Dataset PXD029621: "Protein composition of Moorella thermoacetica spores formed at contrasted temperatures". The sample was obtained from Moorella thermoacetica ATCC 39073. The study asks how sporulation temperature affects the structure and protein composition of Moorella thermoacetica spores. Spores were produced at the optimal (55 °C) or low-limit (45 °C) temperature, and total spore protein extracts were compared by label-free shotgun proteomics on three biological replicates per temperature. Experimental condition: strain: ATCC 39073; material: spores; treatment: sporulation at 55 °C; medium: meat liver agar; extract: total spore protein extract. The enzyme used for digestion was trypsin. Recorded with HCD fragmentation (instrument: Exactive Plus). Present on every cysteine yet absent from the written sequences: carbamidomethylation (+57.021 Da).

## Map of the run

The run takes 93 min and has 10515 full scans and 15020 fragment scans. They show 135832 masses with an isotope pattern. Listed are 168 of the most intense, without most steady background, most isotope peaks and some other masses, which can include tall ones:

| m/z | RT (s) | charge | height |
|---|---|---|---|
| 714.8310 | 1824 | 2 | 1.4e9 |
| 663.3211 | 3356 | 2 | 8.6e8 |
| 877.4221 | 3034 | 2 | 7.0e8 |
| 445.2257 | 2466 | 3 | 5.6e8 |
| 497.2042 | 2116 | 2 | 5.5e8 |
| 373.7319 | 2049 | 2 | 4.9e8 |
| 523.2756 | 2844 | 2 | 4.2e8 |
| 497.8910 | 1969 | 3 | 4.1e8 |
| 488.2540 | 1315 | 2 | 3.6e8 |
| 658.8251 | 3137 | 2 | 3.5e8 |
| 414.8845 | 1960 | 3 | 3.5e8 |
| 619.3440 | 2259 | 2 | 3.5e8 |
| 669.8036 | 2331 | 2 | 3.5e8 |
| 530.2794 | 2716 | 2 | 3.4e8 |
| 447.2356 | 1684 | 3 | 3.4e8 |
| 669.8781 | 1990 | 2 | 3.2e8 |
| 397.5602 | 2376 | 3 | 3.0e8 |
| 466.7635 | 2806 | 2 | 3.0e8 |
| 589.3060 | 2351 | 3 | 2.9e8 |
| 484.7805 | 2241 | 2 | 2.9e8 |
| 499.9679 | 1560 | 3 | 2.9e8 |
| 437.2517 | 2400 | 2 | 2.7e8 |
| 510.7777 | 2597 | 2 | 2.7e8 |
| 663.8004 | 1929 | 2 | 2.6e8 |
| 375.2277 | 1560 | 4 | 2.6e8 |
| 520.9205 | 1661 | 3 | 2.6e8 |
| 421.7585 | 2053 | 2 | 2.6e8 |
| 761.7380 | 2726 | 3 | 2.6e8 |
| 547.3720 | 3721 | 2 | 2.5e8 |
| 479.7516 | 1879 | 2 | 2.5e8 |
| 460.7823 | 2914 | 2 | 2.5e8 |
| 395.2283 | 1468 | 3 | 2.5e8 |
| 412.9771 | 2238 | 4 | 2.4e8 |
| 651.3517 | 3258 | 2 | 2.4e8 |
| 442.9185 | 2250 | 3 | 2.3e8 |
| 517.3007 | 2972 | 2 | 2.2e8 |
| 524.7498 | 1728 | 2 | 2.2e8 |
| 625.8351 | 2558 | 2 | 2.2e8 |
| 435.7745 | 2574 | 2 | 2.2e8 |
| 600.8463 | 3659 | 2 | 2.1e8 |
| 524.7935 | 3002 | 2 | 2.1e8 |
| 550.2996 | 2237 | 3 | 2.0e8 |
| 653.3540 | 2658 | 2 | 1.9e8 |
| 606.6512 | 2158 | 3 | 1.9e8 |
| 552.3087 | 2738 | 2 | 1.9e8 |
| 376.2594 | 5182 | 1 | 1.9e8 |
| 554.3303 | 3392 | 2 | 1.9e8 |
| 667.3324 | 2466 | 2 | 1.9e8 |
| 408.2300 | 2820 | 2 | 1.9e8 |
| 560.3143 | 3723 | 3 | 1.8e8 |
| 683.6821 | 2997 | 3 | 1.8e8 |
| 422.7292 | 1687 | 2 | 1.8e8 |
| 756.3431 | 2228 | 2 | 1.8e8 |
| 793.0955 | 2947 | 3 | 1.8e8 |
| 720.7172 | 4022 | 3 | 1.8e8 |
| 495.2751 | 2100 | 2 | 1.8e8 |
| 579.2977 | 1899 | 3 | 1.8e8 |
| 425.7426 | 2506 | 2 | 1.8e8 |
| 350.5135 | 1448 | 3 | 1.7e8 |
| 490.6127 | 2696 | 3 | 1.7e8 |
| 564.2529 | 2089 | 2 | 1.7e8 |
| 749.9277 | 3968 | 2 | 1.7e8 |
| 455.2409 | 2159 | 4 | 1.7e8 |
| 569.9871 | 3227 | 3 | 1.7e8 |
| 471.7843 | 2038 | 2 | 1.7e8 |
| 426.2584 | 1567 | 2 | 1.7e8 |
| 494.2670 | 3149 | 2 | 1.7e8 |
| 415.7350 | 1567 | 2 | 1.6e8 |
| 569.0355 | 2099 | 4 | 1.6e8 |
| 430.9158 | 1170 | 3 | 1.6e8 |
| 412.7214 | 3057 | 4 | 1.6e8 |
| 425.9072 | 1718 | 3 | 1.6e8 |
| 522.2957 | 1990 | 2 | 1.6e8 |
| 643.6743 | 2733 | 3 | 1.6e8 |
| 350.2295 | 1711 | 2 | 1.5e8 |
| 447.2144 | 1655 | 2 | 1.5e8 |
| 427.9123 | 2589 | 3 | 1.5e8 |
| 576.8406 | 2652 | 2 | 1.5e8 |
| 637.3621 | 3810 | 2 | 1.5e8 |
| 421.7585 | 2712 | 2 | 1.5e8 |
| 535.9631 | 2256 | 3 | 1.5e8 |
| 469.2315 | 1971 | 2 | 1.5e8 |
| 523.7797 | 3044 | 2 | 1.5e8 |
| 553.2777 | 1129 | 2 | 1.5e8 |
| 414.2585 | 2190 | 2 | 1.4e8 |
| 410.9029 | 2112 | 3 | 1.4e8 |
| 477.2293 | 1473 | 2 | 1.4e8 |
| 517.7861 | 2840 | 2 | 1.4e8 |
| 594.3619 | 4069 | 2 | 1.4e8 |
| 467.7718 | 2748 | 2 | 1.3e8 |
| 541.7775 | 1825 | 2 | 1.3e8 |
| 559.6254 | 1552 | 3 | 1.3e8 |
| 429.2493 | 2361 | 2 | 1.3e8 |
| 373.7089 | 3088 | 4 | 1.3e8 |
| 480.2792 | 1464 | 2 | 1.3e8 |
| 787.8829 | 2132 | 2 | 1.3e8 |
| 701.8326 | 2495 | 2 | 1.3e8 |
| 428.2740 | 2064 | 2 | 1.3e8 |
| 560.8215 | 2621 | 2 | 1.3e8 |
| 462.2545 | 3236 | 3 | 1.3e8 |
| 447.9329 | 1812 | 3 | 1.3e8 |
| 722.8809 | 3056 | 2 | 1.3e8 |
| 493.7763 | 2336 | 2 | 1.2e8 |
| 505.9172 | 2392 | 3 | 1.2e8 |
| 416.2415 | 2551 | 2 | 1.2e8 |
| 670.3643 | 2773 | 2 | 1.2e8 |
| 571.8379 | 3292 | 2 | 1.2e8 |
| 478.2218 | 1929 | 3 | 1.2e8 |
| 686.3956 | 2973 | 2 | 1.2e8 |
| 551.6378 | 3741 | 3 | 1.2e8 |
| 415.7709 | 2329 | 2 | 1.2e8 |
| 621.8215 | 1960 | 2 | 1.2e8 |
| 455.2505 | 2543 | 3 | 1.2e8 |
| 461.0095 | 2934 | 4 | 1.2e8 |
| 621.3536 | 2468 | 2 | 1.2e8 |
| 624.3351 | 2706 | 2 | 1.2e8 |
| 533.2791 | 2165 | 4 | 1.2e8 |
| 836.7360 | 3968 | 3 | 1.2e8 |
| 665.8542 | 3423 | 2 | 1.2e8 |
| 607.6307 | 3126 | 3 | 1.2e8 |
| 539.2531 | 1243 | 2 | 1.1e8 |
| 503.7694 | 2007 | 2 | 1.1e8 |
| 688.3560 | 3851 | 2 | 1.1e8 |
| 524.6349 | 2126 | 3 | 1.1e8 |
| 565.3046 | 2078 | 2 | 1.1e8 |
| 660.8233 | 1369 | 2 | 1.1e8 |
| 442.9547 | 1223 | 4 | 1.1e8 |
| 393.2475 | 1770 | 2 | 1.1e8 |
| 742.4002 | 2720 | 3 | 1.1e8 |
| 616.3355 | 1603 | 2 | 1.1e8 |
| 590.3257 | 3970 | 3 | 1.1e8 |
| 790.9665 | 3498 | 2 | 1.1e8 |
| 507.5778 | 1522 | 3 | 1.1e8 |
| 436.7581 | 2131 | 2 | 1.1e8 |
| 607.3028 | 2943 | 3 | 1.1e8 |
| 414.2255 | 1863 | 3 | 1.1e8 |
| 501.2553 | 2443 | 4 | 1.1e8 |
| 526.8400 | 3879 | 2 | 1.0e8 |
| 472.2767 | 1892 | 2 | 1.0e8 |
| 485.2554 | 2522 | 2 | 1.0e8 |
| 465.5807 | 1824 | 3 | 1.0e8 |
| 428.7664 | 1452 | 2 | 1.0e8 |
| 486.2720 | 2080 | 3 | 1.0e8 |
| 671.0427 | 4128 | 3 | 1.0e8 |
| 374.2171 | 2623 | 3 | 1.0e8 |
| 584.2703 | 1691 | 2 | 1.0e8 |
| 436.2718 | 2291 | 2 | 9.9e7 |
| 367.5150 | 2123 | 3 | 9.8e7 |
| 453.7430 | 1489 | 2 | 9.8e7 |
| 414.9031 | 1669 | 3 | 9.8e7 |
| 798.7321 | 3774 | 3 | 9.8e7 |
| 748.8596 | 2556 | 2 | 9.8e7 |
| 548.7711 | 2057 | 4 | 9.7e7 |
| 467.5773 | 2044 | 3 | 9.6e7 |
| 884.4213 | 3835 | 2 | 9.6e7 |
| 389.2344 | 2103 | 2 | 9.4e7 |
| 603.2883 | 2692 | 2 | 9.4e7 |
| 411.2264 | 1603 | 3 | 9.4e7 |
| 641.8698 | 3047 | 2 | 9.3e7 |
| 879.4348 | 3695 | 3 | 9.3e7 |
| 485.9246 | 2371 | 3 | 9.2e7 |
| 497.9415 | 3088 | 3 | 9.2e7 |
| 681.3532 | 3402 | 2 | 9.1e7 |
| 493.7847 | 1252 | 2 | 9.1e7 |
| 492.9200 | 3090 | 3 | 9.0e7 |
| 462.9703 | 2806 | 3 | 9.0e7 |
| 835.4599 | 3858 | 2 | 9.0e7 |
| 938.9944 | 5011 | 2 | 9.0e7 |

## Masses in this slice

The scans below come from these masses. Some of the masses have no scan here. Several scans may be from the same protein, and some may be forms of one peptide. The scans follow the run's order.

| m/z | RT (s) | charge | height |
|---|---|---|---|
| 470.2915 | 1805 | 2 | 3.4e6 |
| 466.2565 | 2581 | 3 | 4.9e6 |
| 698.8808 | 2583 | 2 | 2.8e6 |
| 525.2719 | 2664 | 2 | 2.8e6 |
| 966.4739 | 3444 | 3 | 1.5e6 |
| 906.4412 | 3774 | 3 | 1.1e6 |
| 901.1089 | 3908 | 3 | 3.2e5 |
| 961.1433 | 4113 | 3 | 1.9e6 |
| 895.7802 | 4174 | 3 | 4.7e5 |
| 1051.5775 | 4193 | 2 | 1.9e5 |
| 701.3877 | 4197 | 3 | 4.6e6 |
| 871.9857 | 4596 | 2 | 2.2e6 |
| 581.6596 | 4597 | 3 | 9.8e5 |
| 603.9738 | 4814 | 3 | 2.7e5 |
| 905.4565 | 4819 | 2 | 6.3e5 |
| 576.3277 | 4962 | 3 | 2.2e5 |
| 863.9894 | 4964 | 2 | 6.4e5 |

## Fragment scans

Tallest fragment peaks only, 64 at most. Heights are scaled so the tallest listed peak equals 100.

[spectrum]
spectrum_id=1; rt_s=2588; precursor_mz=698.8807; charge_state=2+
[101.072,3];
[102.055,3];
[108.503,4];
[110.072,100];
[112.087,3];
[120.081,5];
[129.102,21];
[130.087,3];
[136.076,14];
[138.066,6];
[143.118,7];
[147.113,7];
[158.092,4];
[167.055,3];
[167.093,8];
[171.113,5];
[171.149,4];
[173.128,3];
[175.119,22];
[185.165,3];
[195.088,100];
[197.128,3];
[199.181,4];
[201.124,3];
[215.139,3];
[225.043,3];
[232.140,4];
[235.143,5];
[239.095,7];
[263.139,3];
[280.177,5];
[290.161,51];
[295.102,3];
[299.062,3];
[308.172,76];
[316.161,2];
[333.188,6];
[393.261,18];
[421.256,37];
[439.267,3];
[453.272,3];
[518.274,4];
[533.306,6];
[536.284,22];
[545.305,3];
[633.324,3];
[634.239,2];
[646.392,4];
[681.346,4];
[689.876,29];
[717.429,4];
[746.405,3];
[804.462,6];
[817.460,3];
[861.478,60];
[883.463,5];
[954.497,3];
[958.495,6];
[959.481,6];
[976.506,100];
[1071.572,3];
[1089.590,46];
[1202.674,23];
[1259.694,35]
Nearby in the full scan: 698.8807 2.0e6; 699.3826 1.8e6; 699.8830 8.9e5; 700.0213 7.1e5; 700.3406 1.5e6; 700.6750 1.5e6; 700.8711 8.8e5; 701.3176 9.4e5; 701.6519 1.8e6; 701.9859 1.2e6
Interpreted peaks:
175.119: y1 +R
232.140: y2 +G
333.188: y3 +T
533.306: y5 +TV
646.392: y6 +L
717.429: y7 +A
804.462: y8 +S
861.478: y9 +G
976.506: y10 +D
1089.590: y11 +I
1202.674: y12 +L
1259.694: y13 +G
195.088: b2 +HG
308.172: b3 +L
421.256: b4 +I
536.284: b5 +D
158.092: y1-NH3
316.161: y3-NH3
958.495: y10-H2O
959.481: y10-NH3
1071.572: y11-H2O
290.161: b3-H2O
518.274: b5-H2O
167.093: a2
280.177: a3
393.261: a4
689.876: parent-H2O++
143.118: internal GL-CO
171.113: internal GL
173.128: internal TV-CO
197.128: internal LT-H2O
201.124: internal TV
215.139: internal LT
110.072: immonium H
112.087: immonium R-NH3
Proposed sequence: HGLIDGSALTVTGR, 0.99
Protein: Dihydroxy-acid dehydratase (ilvD, Q2RG93)

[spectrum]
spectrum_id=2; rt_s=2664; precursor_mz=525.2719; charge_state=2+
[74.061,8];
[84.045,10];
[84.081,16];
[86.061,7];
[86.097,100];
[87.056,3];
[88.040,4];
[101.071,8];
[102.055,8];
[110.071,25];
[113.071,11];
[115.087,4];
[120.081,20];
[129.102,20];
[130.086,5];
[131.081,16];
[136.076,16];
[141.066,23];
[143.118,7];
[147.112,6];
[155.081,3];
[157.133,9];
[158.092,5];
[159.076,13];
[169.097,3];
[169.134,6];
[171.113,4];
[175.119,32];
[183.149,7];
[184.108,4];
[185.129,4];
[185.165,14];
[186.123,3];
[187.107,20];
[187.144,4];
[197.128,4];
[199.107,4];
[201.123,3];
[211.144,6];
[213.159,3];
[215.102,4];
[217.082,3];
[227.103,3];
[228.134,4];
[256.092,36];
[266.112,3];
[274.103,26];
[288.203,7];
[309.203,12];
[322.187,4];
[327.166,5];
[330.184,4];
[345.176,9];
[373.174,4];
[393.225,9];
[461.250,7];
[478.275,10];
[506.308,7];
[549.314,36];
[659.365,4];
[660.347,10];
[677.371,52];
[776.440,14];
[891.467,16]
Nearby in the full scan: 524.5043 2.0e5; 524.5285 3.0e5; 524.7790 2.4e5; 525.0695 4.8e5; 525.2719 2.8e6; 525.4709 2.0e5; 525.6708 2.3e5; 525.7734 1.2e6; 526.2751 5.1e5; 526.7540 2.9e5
Interpreted peaks: no ion series assigned
Proposed sequence: no peptide assigned

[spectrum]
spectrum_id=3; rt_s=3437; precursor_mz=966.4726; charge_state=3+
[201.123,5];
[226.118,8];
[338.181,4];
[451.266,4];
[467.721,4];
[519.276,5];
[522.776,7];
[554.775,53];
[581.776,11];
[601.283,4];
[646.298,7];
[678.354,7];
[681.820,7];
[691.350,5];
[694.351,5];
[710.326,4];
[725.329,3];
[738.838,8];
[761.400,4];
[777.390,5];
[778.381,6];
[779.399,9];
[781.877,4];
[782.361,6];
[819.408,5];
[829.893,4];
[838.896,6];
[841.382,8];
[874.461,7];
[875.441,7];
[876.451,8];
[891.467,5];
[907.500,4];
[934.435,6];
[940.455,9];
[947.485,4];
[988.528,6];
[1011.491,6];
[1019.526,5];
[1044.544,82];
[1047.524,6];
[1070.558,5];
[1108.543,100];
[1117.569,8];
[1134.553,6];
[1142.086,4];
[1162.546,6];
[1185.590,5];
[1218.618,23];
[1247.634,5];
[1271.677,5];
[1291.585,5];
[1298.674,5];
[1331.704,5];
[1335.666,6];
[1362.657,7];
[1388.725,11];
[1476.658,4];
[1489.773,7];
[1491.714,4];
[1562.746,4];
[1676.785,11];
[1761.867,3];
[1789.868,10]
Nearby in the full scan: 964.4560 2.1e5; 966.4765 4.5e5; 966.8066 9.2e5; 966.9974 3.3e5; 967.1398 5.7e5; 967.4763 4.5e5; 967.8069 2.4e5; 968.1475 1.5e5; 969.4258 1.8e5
Interpreted peaks:
338.181: y2 +YR
451.266: y3 +L
694.351: y5 +NE
841.382: y6 +M(ox)
940.455: y7 +V
1011.491: y8 +A
1108.543: y9 +P
554.775: y9++
1335.666: y12 +GGI
201.123: b2 +LS
778.381: b8
891.467: b9 +I
1019.526: b10 +Q
1134.553: b11 +D
1247.634: b12 +L
1362.657: b13 +D
1491.714: b14 +E
1562.746: b15 +A
781.877: b15++
1676.785: b17 +GG
838.896: b17++
1789.868: b18 +I
777.390: y6-CH4SO
876.451: y7-CH4SO
1044.544: y9-CH4SO
522.776: y9-CH4SO++
1271.677: y12-CH4SO
829.893: b17-H2O++
1761.867: a18
226.118: internal PAG
Proposed sequence: LSPAGSQHIQDLDEAGGIPAVM(ox)NELYR, 0.99
Protein: Dihydroxy-acid dehydratase (ilvD, Q2RG93)

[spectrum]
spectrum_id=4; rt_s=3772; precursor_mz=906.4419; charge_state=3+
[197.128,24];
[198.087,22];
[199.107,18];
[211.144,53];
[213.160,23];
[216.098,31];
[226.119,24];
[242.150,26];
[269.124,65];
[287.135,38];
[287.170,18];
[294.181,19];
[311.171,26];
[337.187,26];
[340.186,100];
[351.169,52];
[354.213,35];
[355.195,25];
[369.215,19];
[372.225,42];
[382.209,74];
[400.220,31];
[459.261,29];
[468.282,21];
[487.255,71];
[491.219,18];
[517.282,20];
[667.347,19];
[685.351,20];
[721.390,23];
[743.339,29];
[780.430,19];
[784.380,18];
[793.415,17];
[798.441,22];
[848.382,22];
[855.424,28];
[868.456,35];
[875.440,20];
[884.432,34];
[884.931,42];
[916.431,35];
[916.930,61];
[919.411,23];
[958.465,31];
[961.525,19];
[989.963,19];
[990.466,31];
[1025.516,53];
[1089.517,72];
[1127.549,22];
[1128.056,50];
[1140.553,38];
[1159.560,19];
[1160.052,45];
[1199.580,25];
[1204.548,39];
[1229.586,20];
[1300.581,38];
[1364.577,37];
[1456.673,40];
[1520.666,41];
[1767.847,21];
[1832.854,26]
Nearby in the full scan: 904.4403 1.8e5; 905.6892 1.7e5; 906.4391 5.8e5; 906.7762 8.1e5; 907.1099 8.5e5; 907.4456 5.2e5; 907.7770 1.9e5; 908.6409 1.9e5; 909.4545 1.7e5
Interpreted peaks:
351.169: y3 +GM(ox)K
848.382: y7
919.411: y8 +A
1089.517: y10 +GL
1204.548: y11 +D
1364.577: y12 +C
1520.666: y14 +GV
916.431: y17++ +PTI
989.963: y18++ +F
1159.560: y21++ +PLE
242.150: b3 +LAG
400.220: b5 +GT
287.170: y3-CH4SO
784.380: y7-CH4SO
1025.516: y10-CH4SO
1140.553: y11-CH4SO
1300.581: y12-CH4SO
1456.673: y14-CH4SO
1767.847: y17-CH4SO
884.432: y17-CH4SO++
1127.549: y21-CH4SO++
1229.586: y23-H2O++
382.209: b5-H2O
721.390: b8-H2O
868.456: b9-H2O
372.225: a5
198.087: internal GGT-H2O
216.098: internal GGT
287.135: internal AGGT
340.186: internal PLE
369.215: internal GTPL
459.261: internal FPTI
468.282: internal PTIGV
487.255: internal PLEF
884.931: y17-CH4SO++ isotope
916.930: y17++ isotope
990.466: y18++ isotope
1128.056: y21-CH4SO++ isotope
1160.052: y21++ isotope
Proposed sequence: LAGGTPLEFPTIGVCDGLAM(ox)NHVGM(ox)K, 0.90
Protein: Dihydroxy-acid dehydratase (ilvD, Q2RG93)

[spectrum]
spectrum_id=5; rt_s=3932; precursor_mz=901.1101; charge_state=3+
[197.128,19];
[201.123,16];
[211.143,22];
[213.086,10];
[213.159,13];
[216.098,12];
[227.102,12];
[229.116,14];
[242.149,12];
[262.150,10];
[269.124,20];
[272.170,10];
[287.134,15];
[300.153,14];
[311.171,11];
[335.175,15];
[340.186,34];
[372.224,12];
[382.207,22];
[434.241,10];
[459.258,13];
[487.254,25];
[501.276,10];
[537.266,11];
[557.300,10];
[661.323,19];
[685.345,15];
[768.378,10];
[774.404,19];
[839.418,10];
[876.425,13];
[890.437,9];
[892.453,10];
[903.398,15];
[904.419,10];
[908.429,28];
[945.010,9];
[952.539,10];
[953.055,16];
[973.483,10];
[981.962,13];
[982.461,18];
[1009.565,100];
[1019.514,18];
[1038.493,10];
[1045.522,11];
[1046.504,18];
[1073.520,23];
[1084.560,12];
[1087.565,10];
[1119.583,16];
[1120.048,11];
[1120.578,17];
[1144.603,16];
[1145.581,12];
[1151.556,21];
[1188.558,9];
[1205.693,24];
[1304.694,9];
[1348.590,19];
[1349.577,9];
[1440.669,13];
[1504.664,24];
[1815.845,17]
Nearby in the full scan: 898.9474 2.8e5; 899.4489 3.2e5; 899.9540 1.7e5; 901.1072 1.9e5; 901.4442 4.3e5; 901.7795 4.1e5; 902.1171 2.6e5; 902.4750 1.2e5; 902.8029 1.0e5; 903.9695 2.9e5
Against scan 4, this peptide measures about 16.00 Da lighter. Recurring here: scan 4's b3. Moved by the same mass: scan 4's y3 to 335.175, y10 to 1073.520, y11 to 1188.558, y12 to 1348.590, y14 to 1504.664.
Interpreted peaks:
335.175: y3 +GMK
434.241: y4 +V
685.345: y6 +NH
1073.520: y10
537.266: y10++
1188.558: y11 +D
1348.590: y12 +C
1504.664: y14 +GV
1815.845: y17 +PTI
908.429: y17++
981.962: y18++ +F
1046.504: y19++ +E
1151.556: y21++ +PL
242.149: b3 +LAG
1084.560: b11
768.378: y7-CH4SO
839.418: y8-CH4SO
1440.669: y14-CH4SO
876.425: y17-CH4SO++
382.207: b5-H2O
216.098: internal GGT
287.134: internal AGGT
340.186: internal PLE
459.258: internal FPTI
487.254: internal PLEF
982.461: y18++ isotope
Proposed sequence: LAGGTPLEFPTIGVCDGLAM(ox)NHVGMK, 0.99
Protein: Dihydroxy-acid dehydratase (ilvD, Q2RG93)

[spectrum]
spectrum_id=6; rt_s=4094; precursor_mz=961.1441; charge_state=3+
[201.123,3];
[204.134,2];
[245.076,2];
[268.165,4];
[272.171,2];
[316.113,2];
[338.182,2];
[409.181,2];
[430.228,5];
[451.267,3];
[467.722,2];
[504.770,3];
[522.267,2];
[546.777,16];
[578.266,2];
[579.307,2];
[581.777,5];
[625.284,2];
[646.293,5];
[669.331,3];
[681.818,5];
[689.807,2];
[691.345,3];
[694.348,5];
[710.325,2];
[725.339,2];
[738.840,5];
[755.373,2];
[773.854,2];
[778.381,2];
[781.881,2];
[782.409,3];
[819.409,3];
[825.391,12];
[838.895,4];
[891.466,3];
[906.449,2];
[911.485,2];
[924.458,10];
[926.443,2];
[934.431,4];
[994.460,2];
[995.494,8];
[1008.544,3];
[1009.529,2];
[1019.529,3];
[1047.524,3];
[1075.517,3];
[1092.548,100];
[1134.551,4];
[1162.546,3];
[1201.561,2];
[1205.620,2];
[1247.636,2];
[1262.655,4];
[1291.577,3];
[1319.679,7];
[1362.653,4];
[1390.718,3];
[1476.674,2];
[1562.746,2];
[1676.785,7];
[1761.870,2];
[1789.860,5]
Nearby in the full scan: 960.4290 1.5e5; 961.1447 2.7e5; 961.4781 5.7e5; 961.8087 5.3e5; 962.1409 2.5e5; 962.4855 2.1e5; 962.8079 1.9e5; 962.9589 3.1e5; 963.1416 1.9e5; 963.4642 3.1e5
Relative to scan 3, this peptide measures about 15.99 Da lighter. Recurring here: scan 3's b15, b15++, b17, b17++, b18, y2, y3 and y5. Shifted by that mass, divided by the ion's charge: that scan's y6 to 825.391, y7 to 924.458, y8 to 995.494, y9 to 1092.548, y9++ to 546.777.
Interpreted peaks:
338.182: y2 +YR
451.267: y3 +L
694.348: y5 +NE
825.391: y6 +M
924.458: y7 +V
995.494: y8 +A
1092.548: y9 +P
546.777: y9++
1205.620: y10 +I
1262.655: y11 +G
1319.679: y12 +G
1390.718: y13 +A
201.123: b2 +LS
778.381: b8
891.466: b9 +I
1019.529: b10 +Q
1134.551: b11 +D
1247.636: b12 +L
1362.653: b13 +D
1562.746: b15 +EA
781.881: b15++
1676.785: b17 +GG
838.895: b17++
1789.860: b18 +I
906.449: y7-H2O
1075.517: y9-NH3
1761.870: a18
245.076: internal DE
268.165: internal GIP
316.113: internal DEA
578.266: internal PAGSQH
Proposed sequence: LSPAGSQHIQDLDEAGGIPAVMNELYR, 0.99
Protein: Dihydroxy-acid dehydratase (ilvD, Q2RG93)

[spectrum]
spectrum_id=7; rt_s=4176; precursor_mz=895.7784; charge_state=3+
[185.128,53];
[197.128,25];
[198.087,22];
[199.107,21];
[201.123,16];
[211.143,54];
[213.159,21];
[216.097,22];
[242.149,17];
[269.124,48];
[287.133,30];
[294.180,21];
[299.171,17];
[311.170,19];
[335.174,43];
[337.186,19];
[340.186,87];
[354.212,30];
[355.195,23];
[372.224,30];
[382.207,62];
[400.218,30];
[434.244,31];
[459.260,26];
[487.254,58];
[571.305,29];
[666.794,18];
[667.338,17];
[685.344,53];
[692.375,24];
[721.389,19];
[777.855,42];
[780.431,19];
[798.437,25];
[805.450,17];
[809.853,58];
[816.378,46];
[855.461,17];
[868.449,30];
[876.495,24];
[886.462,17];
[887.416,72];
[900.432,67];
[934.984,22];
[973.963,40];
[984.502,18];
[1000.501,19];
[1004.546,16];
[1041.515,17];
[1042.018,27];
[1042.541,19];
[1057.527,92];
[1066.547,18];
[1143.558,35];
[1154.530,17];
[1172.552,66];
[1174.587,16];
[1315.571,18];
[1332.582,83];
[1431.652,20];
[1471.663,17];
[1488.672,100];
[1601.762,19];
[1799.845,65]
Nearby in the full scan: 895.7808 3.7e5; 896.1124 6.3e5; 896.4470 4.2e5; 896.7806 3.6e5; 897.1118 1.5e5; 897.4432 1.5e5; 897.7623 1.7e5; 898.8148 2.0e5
Against scan 5, the neutral mass is about 16.00 Da lighter. The peaks in common include that scan's b3, y3, y4 and y6. Shifted by that mass: that scan's y10 to 1057.527, y11 to 1172.552, y12 to 1332.582, y14 to 1488.672, y17 to 1799.845.
Interpreted peaks:
335.174: y3 +GMK
434.244: y4 +V
571.305: y5 +H
685.344: y6 +N
816.378: y7 +M
887.416: y8 +A
1000.501: y9 +L
1057.527: y10 +G
1172.552: y11 +D
1332.582: y12 +C
666.794: y12++
1431.652: y13 +V
1488.672: y14 +G
1601.762: y15 +I
1799.845: y17 +PT
900.432: y17++
973.963: y18++ +F
1143.558: y21++ +PLE
185.128: b2 +LA
242.149: b3 +G
299.171: b4 +G
400.218: b5 +T
886.462: b9
382.207: b5-H2O
721.389: b8-H2O
868.449: b9-H2O
1066.547: b11-H2O
372.224: a5
198.087: internal GGT-H2O
199.107: internal TP
211.143: internal PL
216.097: internal GGT
287.133: internal AGGT
340.186: internal PLE
459.260: internal FPTI
487.254: internal PLEF
Proposed sequence: LAGGTPLEFPTIGVCDGLAMNHVGMK, 0.99
Protein: Dihydroxy-acid dehydratase (ilvD, Q2RG93)

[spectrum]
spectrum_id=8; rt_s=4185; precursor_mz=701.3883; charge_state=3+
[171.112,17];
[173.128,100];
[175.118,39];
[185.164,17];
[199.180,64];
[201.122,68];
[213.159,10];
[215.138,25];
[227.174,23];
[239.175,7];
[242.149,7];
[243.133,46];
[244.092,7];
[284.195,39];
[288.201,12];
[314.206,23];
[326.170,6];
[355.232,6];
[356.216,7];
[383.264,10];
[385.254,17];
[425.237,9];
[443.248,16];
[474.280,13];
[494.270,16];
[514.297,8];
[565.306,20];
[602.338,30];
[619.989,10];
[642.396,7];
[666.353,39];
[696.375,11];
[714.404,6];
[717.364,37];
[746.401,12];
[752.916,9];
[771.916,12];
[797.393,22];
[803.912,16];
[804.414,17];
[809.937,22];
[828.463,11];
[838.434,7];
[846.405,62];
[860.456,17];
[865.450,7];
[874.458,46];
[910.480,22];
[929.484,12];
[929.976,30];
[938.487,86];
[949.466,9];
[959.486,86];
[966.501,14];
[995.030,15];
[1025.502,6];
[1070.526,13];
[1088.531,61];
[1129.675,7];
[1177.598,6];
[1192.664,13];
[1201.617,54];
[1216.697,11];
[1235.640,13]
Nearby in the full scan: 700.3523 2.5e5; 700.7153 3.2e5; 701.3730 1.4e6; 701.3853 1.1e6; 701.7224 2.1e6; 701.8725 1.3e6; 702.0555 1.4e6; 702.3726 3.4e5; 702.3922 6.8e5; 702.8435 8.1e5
Interpreted peaks:
175.118: y1 +R
494.270: y4 +TAF
565.306: y5 +A
666.353: y6 +T
797.393: y7 +M
910.480: y8 +I
1025.502: y9 +D
1235.640: y11 +PL
696.375: y12++ +R
752.916: y13++ +I
809.937: y14++ +N
874.458: y15++ +E
938.487: y16++ +Q
995.030: y17++ +L
227.174: b2 +LL
355.232: b3 +Q
1192.664: b10
865.450: y15-H2O++
929.484: y16-H2O++
929.976: y16-NH3++
199.180: a2
326.170: internal PLD
Proposed sequence: LLQENIRPLDIMTATAFR, 0.99
Protein: Dihydroxy-acid dehydratase (ilvD, Q2RG93)

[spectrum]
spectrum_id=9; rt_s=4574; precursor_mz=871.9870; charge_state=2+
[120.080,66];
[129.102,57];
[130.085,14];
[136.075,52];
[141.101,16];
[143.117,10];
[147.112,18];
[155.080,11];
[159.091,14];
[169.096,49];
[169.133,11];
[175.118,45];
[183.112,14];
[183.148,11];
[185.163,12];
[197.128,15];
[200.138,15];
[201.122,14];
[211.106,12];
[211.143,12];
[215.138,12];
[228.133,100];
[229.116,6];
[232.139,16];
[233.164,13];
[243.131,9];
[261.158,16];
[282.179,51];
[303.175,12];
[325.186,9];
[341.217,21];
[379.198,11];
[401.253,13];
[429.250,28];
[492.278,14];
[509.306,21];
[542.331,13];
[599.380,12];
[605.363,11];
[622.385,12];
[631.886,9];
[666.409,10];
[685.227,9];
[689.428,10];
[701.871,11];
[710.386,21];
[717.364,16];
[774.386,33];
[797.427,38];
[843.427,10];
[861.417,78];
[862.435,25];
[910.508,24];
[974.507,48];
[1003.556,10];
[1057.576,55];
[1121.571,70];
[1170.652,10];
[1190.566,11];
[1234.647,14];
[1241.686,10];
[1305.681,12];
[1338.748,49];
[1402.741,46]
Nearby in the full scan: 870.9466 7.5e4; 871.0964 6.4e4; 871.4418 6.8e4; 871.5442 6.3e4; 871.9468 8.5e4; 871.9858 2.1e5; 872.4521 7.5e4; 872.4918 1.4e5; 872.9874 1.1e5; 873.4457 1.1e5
Interpreted peaks:
175.118: y1 +R
232.139: y2 +G
303.175: y3 +A
717.364: y7
774.386: y8 +G
861.417: y9 +S
974.507: y10 +I
1121.571: y11 +F
1234.647: y12 +I
1305.681: y13 +A
1402.741: y14 +P
701.871: y14++
228.133: b2 +LN
341.217: b3 +L
509.306: b5 +PA
622.385: b6 +I
710.386: y8-CH4SO
910.508: y10-CH4SO
1057.576: y11-CH4SO
1170.652: y12-CH4SO
1241.686: y13-CH4SO
1338.748: y14-CH4SO
211.106: b2-NH3
492.278: b5-NH3
605.363: b6-NH3
200.138: a2
141.101: internal PA-CO
155.080: internal GP
169.096: internal PA
183.112: internal IS-H2O
183.148: internal LP-CO
201.122: internal IS
211.143: internal LP
233.164: internal IF-CO
261.158: internal IF
282.179: internal LPA
325.186: internal NLP
429.250: internal PAIF
542.331: internal PAIFI
120.080: immonium F
Proposed sequence: LNLPAIFISGGPM(ox)LAGR, 0.99
Protein: Dihydroxy-acid dehydratase (ilvD, Q2RG93)

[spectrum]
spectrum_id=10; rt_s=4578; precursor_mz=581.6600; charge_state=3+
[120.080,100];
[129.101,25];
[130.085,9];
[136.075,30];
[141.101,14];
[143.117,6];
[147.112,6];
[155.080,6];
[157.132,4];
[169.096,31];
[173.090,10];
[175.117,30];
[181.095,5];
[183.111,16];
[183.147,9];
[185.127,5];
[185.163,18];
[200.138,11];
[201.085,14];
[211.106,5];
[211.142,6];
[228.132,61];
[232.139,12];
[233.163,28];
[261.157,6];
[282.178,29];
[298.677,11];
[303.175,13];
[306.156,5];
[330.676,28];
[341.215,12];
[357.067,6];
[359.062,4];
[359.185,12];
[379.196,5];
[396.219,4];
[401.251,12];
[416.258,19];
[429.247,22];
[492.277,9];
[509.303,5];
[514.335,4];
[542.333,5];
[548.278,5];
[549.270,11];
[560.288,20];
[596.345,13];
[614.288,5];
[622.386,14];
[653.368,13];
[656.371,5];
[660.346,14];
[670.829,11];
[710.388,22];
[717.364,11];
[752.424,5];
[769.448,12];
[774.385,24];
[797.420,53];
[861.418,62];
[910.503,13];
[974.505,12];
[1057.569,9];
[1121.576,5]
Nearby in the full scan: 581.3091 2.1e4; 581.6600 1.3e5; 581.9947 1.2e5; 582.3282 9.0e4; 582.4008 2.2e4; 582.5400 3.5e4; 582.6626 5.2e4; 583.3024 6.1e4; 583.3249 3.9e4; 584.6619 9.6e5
Same neutral mass as scan 9, in a different charge state and at about the same time. Recurring here: that scan's y1, y2, y3, y7, y8, y9, y10 and y11.
Interpreted peaks:
175.117: y1 +R
232.139: y2 +G
303.175: y3 +A
416.258: y4 +L
660.346: y6 +PM(ox)
330.676: y6++
717.364: y7 +G
359.185: y7++
774.385: y8 +G
861.418: y9 +S
974.505: y10 +I
1121.576: y11 +F
228.132: b2 +LN
341.215: b3 +L
509.303: b5 +PA
622.386: b6 +I
769.448: b7 +F
596.345: y6-CH4SO
298.677: y6-CH4SO++
653.368: y7-CH4SO
710.388: y8-CH4SO
797.420: y9-CH4SO
910.503: y10-CH4SO
1057.569: y11-CH4SO
211.106: b2-NH3
492.277: b5-NH3
752.424: b7-NH3
200.138: a2
141.101: internal PA-CO
155.080: internal GP
157.132: internal AI-CO
169.096: internal PA
183.147: internal LP-CO
185.127: internal AI
211.142: internal LP
233.163: internal IF-CO
261.157: internal IF
282.178: internal LPA
396.219: internal NLPA
429.247: internal PAIF
120.080: immonium F
Proposed sequence: LNLPAIFISGGPM(ox)LAGR, 0.99
Protein: Dihydroxy-acid dehydratase (ilvD, Q2RG93)

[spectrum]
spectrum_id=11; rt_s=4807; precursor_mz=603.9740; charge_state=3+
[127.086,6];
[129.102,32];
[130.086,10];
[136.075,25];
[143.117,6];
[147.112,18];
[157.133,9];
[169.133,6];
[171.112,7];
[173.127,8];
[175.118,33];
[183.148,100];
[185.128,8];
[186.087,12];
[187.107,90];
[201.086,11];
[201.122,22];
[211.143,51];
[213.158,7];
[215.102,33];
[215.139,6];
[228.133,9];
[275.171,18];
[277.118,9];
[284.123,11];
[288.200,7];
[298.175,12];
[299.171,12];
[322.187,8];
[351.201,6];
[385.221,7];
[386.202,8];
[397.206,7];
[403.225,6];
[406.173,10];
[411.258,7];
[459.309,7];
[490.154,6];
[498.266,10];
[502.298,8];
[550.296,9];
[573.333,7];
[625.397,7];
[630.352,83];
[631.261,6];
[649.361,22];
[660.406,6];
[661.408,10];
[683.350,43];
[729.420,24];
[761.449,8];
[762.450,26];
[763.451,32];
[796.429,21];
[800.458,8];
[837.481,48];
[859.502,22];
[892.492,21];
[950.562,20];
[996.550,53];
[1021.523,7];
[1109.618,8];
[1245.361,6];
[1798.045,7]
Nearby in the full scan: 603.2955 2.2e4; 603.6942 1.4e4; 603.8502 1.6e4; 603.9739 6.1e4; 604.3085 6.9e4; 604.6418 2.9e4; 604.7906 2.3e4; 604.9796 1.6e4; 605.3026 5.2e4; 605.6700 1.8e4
Interpreted peaks:
147.112: y1 +K
275.171: y3 +AG
403.225: y4 +Q
502.298: y5 +V
573.333: y6 +A
630.352: y7 +G
729.420: y8 +V
800.458: y9 +A
215.102: b2 +DV
129.102: y1-H2O
130.086: y1-NH3
386.202: y4-NH3
284.123: b3-H2O
397.206: b4-H2O
187.107: a2
228.133: internal AVG
299.171: internal AVQ
Proposed sequence: DVSLSTMFEAVGAVQAGK, 0.99
Protein: Dihydroxy-acid dehydratase (ilvD, Q2RG93)
Looks chimeric with: LRELLPDLPLVVEFR (3+), giving y1 175.118, y2 322.187, y4 550.296, b5 625.397, y5 649.361, y6 762.450, b7 837.481, y7 859.502, b8 950.562

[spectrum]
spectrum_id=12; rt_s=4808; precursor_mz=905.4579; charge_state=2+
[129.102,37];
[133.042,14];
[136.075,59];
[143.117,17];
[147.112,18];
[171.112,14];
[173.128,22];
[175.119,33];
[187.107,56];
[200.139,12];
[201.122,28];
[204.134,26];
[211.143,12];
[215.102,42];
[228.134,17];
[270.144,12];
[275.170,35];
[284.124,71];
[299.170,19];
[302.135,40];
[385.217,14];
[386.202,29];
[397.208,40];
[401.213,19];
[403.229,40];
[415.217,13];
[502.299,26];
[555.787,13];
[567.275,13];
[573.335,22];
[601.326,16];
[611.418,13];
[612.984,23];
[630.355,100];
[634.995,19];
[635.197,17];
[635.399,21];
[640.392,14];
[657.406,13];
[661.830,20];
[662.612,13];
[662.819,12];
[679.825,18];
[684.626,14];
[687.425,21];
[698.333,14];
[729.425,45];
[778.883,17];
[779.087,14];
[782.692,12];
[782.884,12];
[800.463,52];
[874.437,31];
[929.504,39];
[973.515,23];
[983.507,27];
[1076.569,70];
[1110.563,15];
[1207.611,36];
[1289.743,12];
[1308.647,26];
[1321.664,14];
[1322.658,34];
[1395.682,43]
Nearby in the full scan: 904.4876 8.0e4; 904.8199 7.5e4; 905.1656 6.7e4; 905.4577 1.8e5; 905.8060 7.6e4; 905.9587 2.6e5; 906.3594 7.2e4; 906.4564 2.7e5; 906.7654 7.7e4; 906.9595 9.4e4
Same neutral mass as scan 11, at another charge and at about the same time. The peaks in common include that scan's y1, y3, y4, y5, y6, y7, y8 and y9.
Interpreted peaks:
147.112: y1 +K
204.134: y2 +G
275.170: y3 +A
403.229: y4 +Q
502.299: y5 +V
573.335: y6 +A
630.355: y7 +G
729.425: y8 +V
800.463: y9 +A
929.504: y10 +E
1076.569: y11 +F
1207.611: y12 +M
1308.647: y13 +T
1395.682: y14 +S
215.102: b2 +DV
302.135: b3 +S
415.217: b4 +L
129.102: y1-H2O
385.217: y4-H2O
386.202: y4-NH3
284.124: b3-H2O
397.208: b4-H2O
187.107: a2
143.117: internal AV-CO
171.112: internal AV
173.128: internal SL-CO
200.139: internal VQ-CO
201.122: internal SL
228.134: internal VQ
299.170: internal AVQ
Proposed sequence: DVSLSTMFEAVGAVQAGK, 0.99
Protein: Dihydroxy-acid dehydratase (ilvD, Q2RG93)

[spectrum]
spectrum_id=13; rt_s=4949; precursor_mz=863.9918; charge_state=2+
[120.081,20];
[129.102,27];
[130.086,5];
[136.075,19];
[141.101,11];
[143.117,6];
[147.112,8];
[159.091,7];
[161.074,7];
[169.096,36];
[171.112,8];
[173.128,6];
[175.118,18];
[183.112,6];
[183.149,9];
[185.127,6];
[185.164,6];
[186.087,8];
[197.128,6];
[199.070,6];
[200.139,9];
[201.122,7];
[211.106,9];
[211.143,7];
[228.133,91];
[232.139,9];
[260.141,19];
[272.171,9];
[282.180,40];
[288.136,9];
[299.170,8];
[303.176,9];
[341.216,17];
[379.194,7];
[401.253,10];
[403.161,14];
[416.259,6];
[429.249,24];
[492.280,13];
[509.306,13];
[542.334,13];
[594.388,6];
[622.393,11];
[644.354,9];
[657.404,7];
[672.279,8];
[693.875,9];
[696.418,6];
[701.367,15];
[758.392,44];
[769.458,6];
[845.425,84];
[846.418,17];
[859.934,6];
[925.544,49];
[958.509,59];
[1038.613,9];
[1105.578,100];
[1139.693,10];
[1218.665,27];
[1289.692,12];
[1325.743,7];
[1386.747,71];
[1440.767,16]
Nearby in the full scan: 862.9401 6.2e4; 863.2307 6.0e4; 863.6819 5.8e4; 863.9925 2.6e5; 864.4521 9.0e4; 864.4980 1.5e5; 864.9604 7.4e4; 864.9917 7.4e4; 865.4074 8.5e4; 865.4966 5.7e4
Compared with scan 10, this peptide measures about 15.99 Da lighter. Shared peaks include scan 10's b3, b5, b6, b7, y1, y2, y3 and y4. Moved by the same mass: that scan's y6 to 644.354, y7 to 701.367, y8 to 758.392, y9 to 845.425, y10 to 958.509.
Interpreted peaks:
175.118: y1 +R
232.139: y2 +G
303.176: y3 +A
416.259: y4 +L
644.354: y6 +PM
701.367: y7 +G
758.392: y8 +G
845.425: y9 +S
958.509: y10 +I
1105.578: y11 +F
1218.665: y12 +I
1289.692: y13 +A
1386.747: y14 +P
693.875: y14++
228.133: b2 +LN
341.216: b3 +L
509.306: b5 +PA
622.393: b6 +I
769.458: b7 +F
211.106: b2-NH3
492.280: b5-NH3
200.139: a2
141.101: internal PA-CO
169.096: internal PA
173.128: internal IS-CO
183.112: internal IS-H2O
183.149: internal LP-CO
185.127: internal AI
201.122: internal IS
211.143: internal LP
282.180: internal LPA
429.249: internal PAIF
542.334: internal PAIFI
120.081: immonium F
Proposed sequence: LNLPAIFISGGPMLAGR, 0.90
Protein: Dihydroxy-acid dehydratase (ilvD, Q2RG93)

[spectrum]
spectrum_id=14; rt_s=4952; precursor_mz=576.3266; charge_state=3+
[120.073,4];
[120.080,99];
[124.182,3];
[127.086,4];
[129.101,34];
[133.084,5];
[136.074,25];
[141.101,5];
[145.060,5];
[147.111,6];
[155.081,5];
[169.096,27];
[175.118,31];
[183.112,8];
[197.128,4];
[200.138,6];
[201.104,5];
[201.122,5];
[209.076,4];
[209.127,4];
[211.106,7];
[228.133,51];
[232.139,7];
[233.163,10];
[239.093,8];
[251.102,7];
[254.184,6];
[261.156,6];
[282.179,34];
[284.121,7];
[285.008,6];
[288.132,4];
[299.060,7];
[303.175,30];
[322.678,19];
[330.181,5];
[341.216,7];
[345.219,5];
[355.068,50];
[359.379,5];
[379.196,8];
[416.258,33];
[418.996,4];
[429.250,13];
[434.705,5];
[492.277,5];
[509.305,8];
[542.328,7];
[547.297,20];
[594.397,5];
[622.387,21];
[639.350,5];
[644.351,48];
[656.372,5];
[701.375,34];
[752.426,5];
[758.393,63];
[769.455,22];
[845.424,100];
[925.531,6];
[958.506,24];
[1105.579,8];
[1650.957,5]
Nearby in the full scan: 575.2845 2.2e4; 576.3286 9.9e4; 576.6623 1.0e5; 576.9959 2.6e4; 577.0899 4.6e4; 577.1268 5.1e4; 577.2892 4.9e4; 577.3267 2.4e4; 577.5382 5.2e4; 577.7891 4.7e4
Same neutral mass as scan 13, at another charge and at about the same time. Shared peaks include that scan's y3, y4, y6, y7, y8, y9, y10 and y11.
Interpreted peaks:
175.118: y1 +R
232.139: y2 +G
303.175: y3 +A
416.258: y4 +L
547.297: y5 +M
644.351: y6 +P
322.678: y6++
701.375: y7 +G
758.393: y8 +G
845.424: y9 +S
958.506: y10 +I
1105.579: y11 +F
228.133: b2 +LN
341.216: b3 +L
509.305: b5 +PA
622.387: b6 +I
769.455: b7 +F
211.106: b2-NH3
492.277: b5-NH3
752.426: b7-NH3
200.138: a2
594.397: a6
127.086: internal GP-CO
141.101: internal PA-CO
145.060: internal SG
155.081: internal GP
169.096: internal PA
183.112: internal IS-H2O
201.122: internal IS
233.163: internal IF-CO
261.156: internal IF
282.179: internal LPA
429.250: internal PAIF
542.328: internal PAIFI
120.080: immonium F
Proposed sequence: LNLPAIFISGGPMLAGR, 0.99
Protein: Dihydroxy-acid dehydratase (ilvD, Q2RG93)

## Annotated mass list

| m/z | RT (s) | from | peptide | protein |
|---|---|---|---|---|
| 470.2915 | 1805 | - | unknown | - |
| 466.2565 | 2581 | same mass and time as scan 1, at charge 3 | HGLIDGSALTVTGR | ilvD |
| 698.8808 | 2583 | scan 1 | HGLIDGSALTVTGR | ilvD |
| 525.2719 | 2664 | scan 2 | unknown | - |
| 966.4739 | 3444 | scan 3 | LSPAGSQHIQDLDEAGGIPAVM(ox)NELYR | ilvD |
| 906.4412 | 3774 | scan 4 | LAGGTPLEFPTIGVCDGLAM(ox)NHVGM(ox)K | ilvD |
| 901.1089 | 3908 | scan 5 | LAGGTPLEFPTIGVCDGLAM(ox)NHVGMK | ilvD |
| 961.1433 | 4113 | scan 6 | LSPAGSQHIQDLDEAGGIPAVMNELYR | ilvD |
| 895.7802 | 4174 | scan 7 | LAGGTPLEFPTIGVCDGLAMNHVGMK | ilvD |
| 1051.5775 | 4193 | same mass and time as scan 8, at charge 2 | LLQENIRPLDIMTATAFR | ilvD |
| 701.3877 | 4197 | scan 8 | LLQENIRPLDIMTATAFR | ilvD |
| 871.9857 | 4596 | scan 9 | LNLPAIFISGGPM(ox)LAGR | ilvD |
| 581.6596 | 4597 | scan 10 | LNLPAIFISGGPM(ox)LAGR | ilvD |
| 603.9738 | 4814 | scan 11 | DVSLSTMFEAVGAVQAGK | ilvD |
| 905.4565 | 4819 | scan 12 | DVSLSTMFEAVGAVQAGK | ilvD |
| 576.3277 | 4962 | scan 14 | LNLPAIFISGGPMLAGR | ilvD |
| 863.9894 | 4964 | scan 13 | LNLPAIFISGGPMLAGR | ilvD |

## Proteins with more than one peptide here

- Scans 1, 3, 4, 5, 6, 7, 8, 9, 10, 11, 12, 13 and 14: 6 peptides of Dihydroxy-acid dehydratase (ilvD, Q2RG93). These scans cover residues 63-88, 133-149, 154-171, 238-255 and 303-343 of its 552 residues.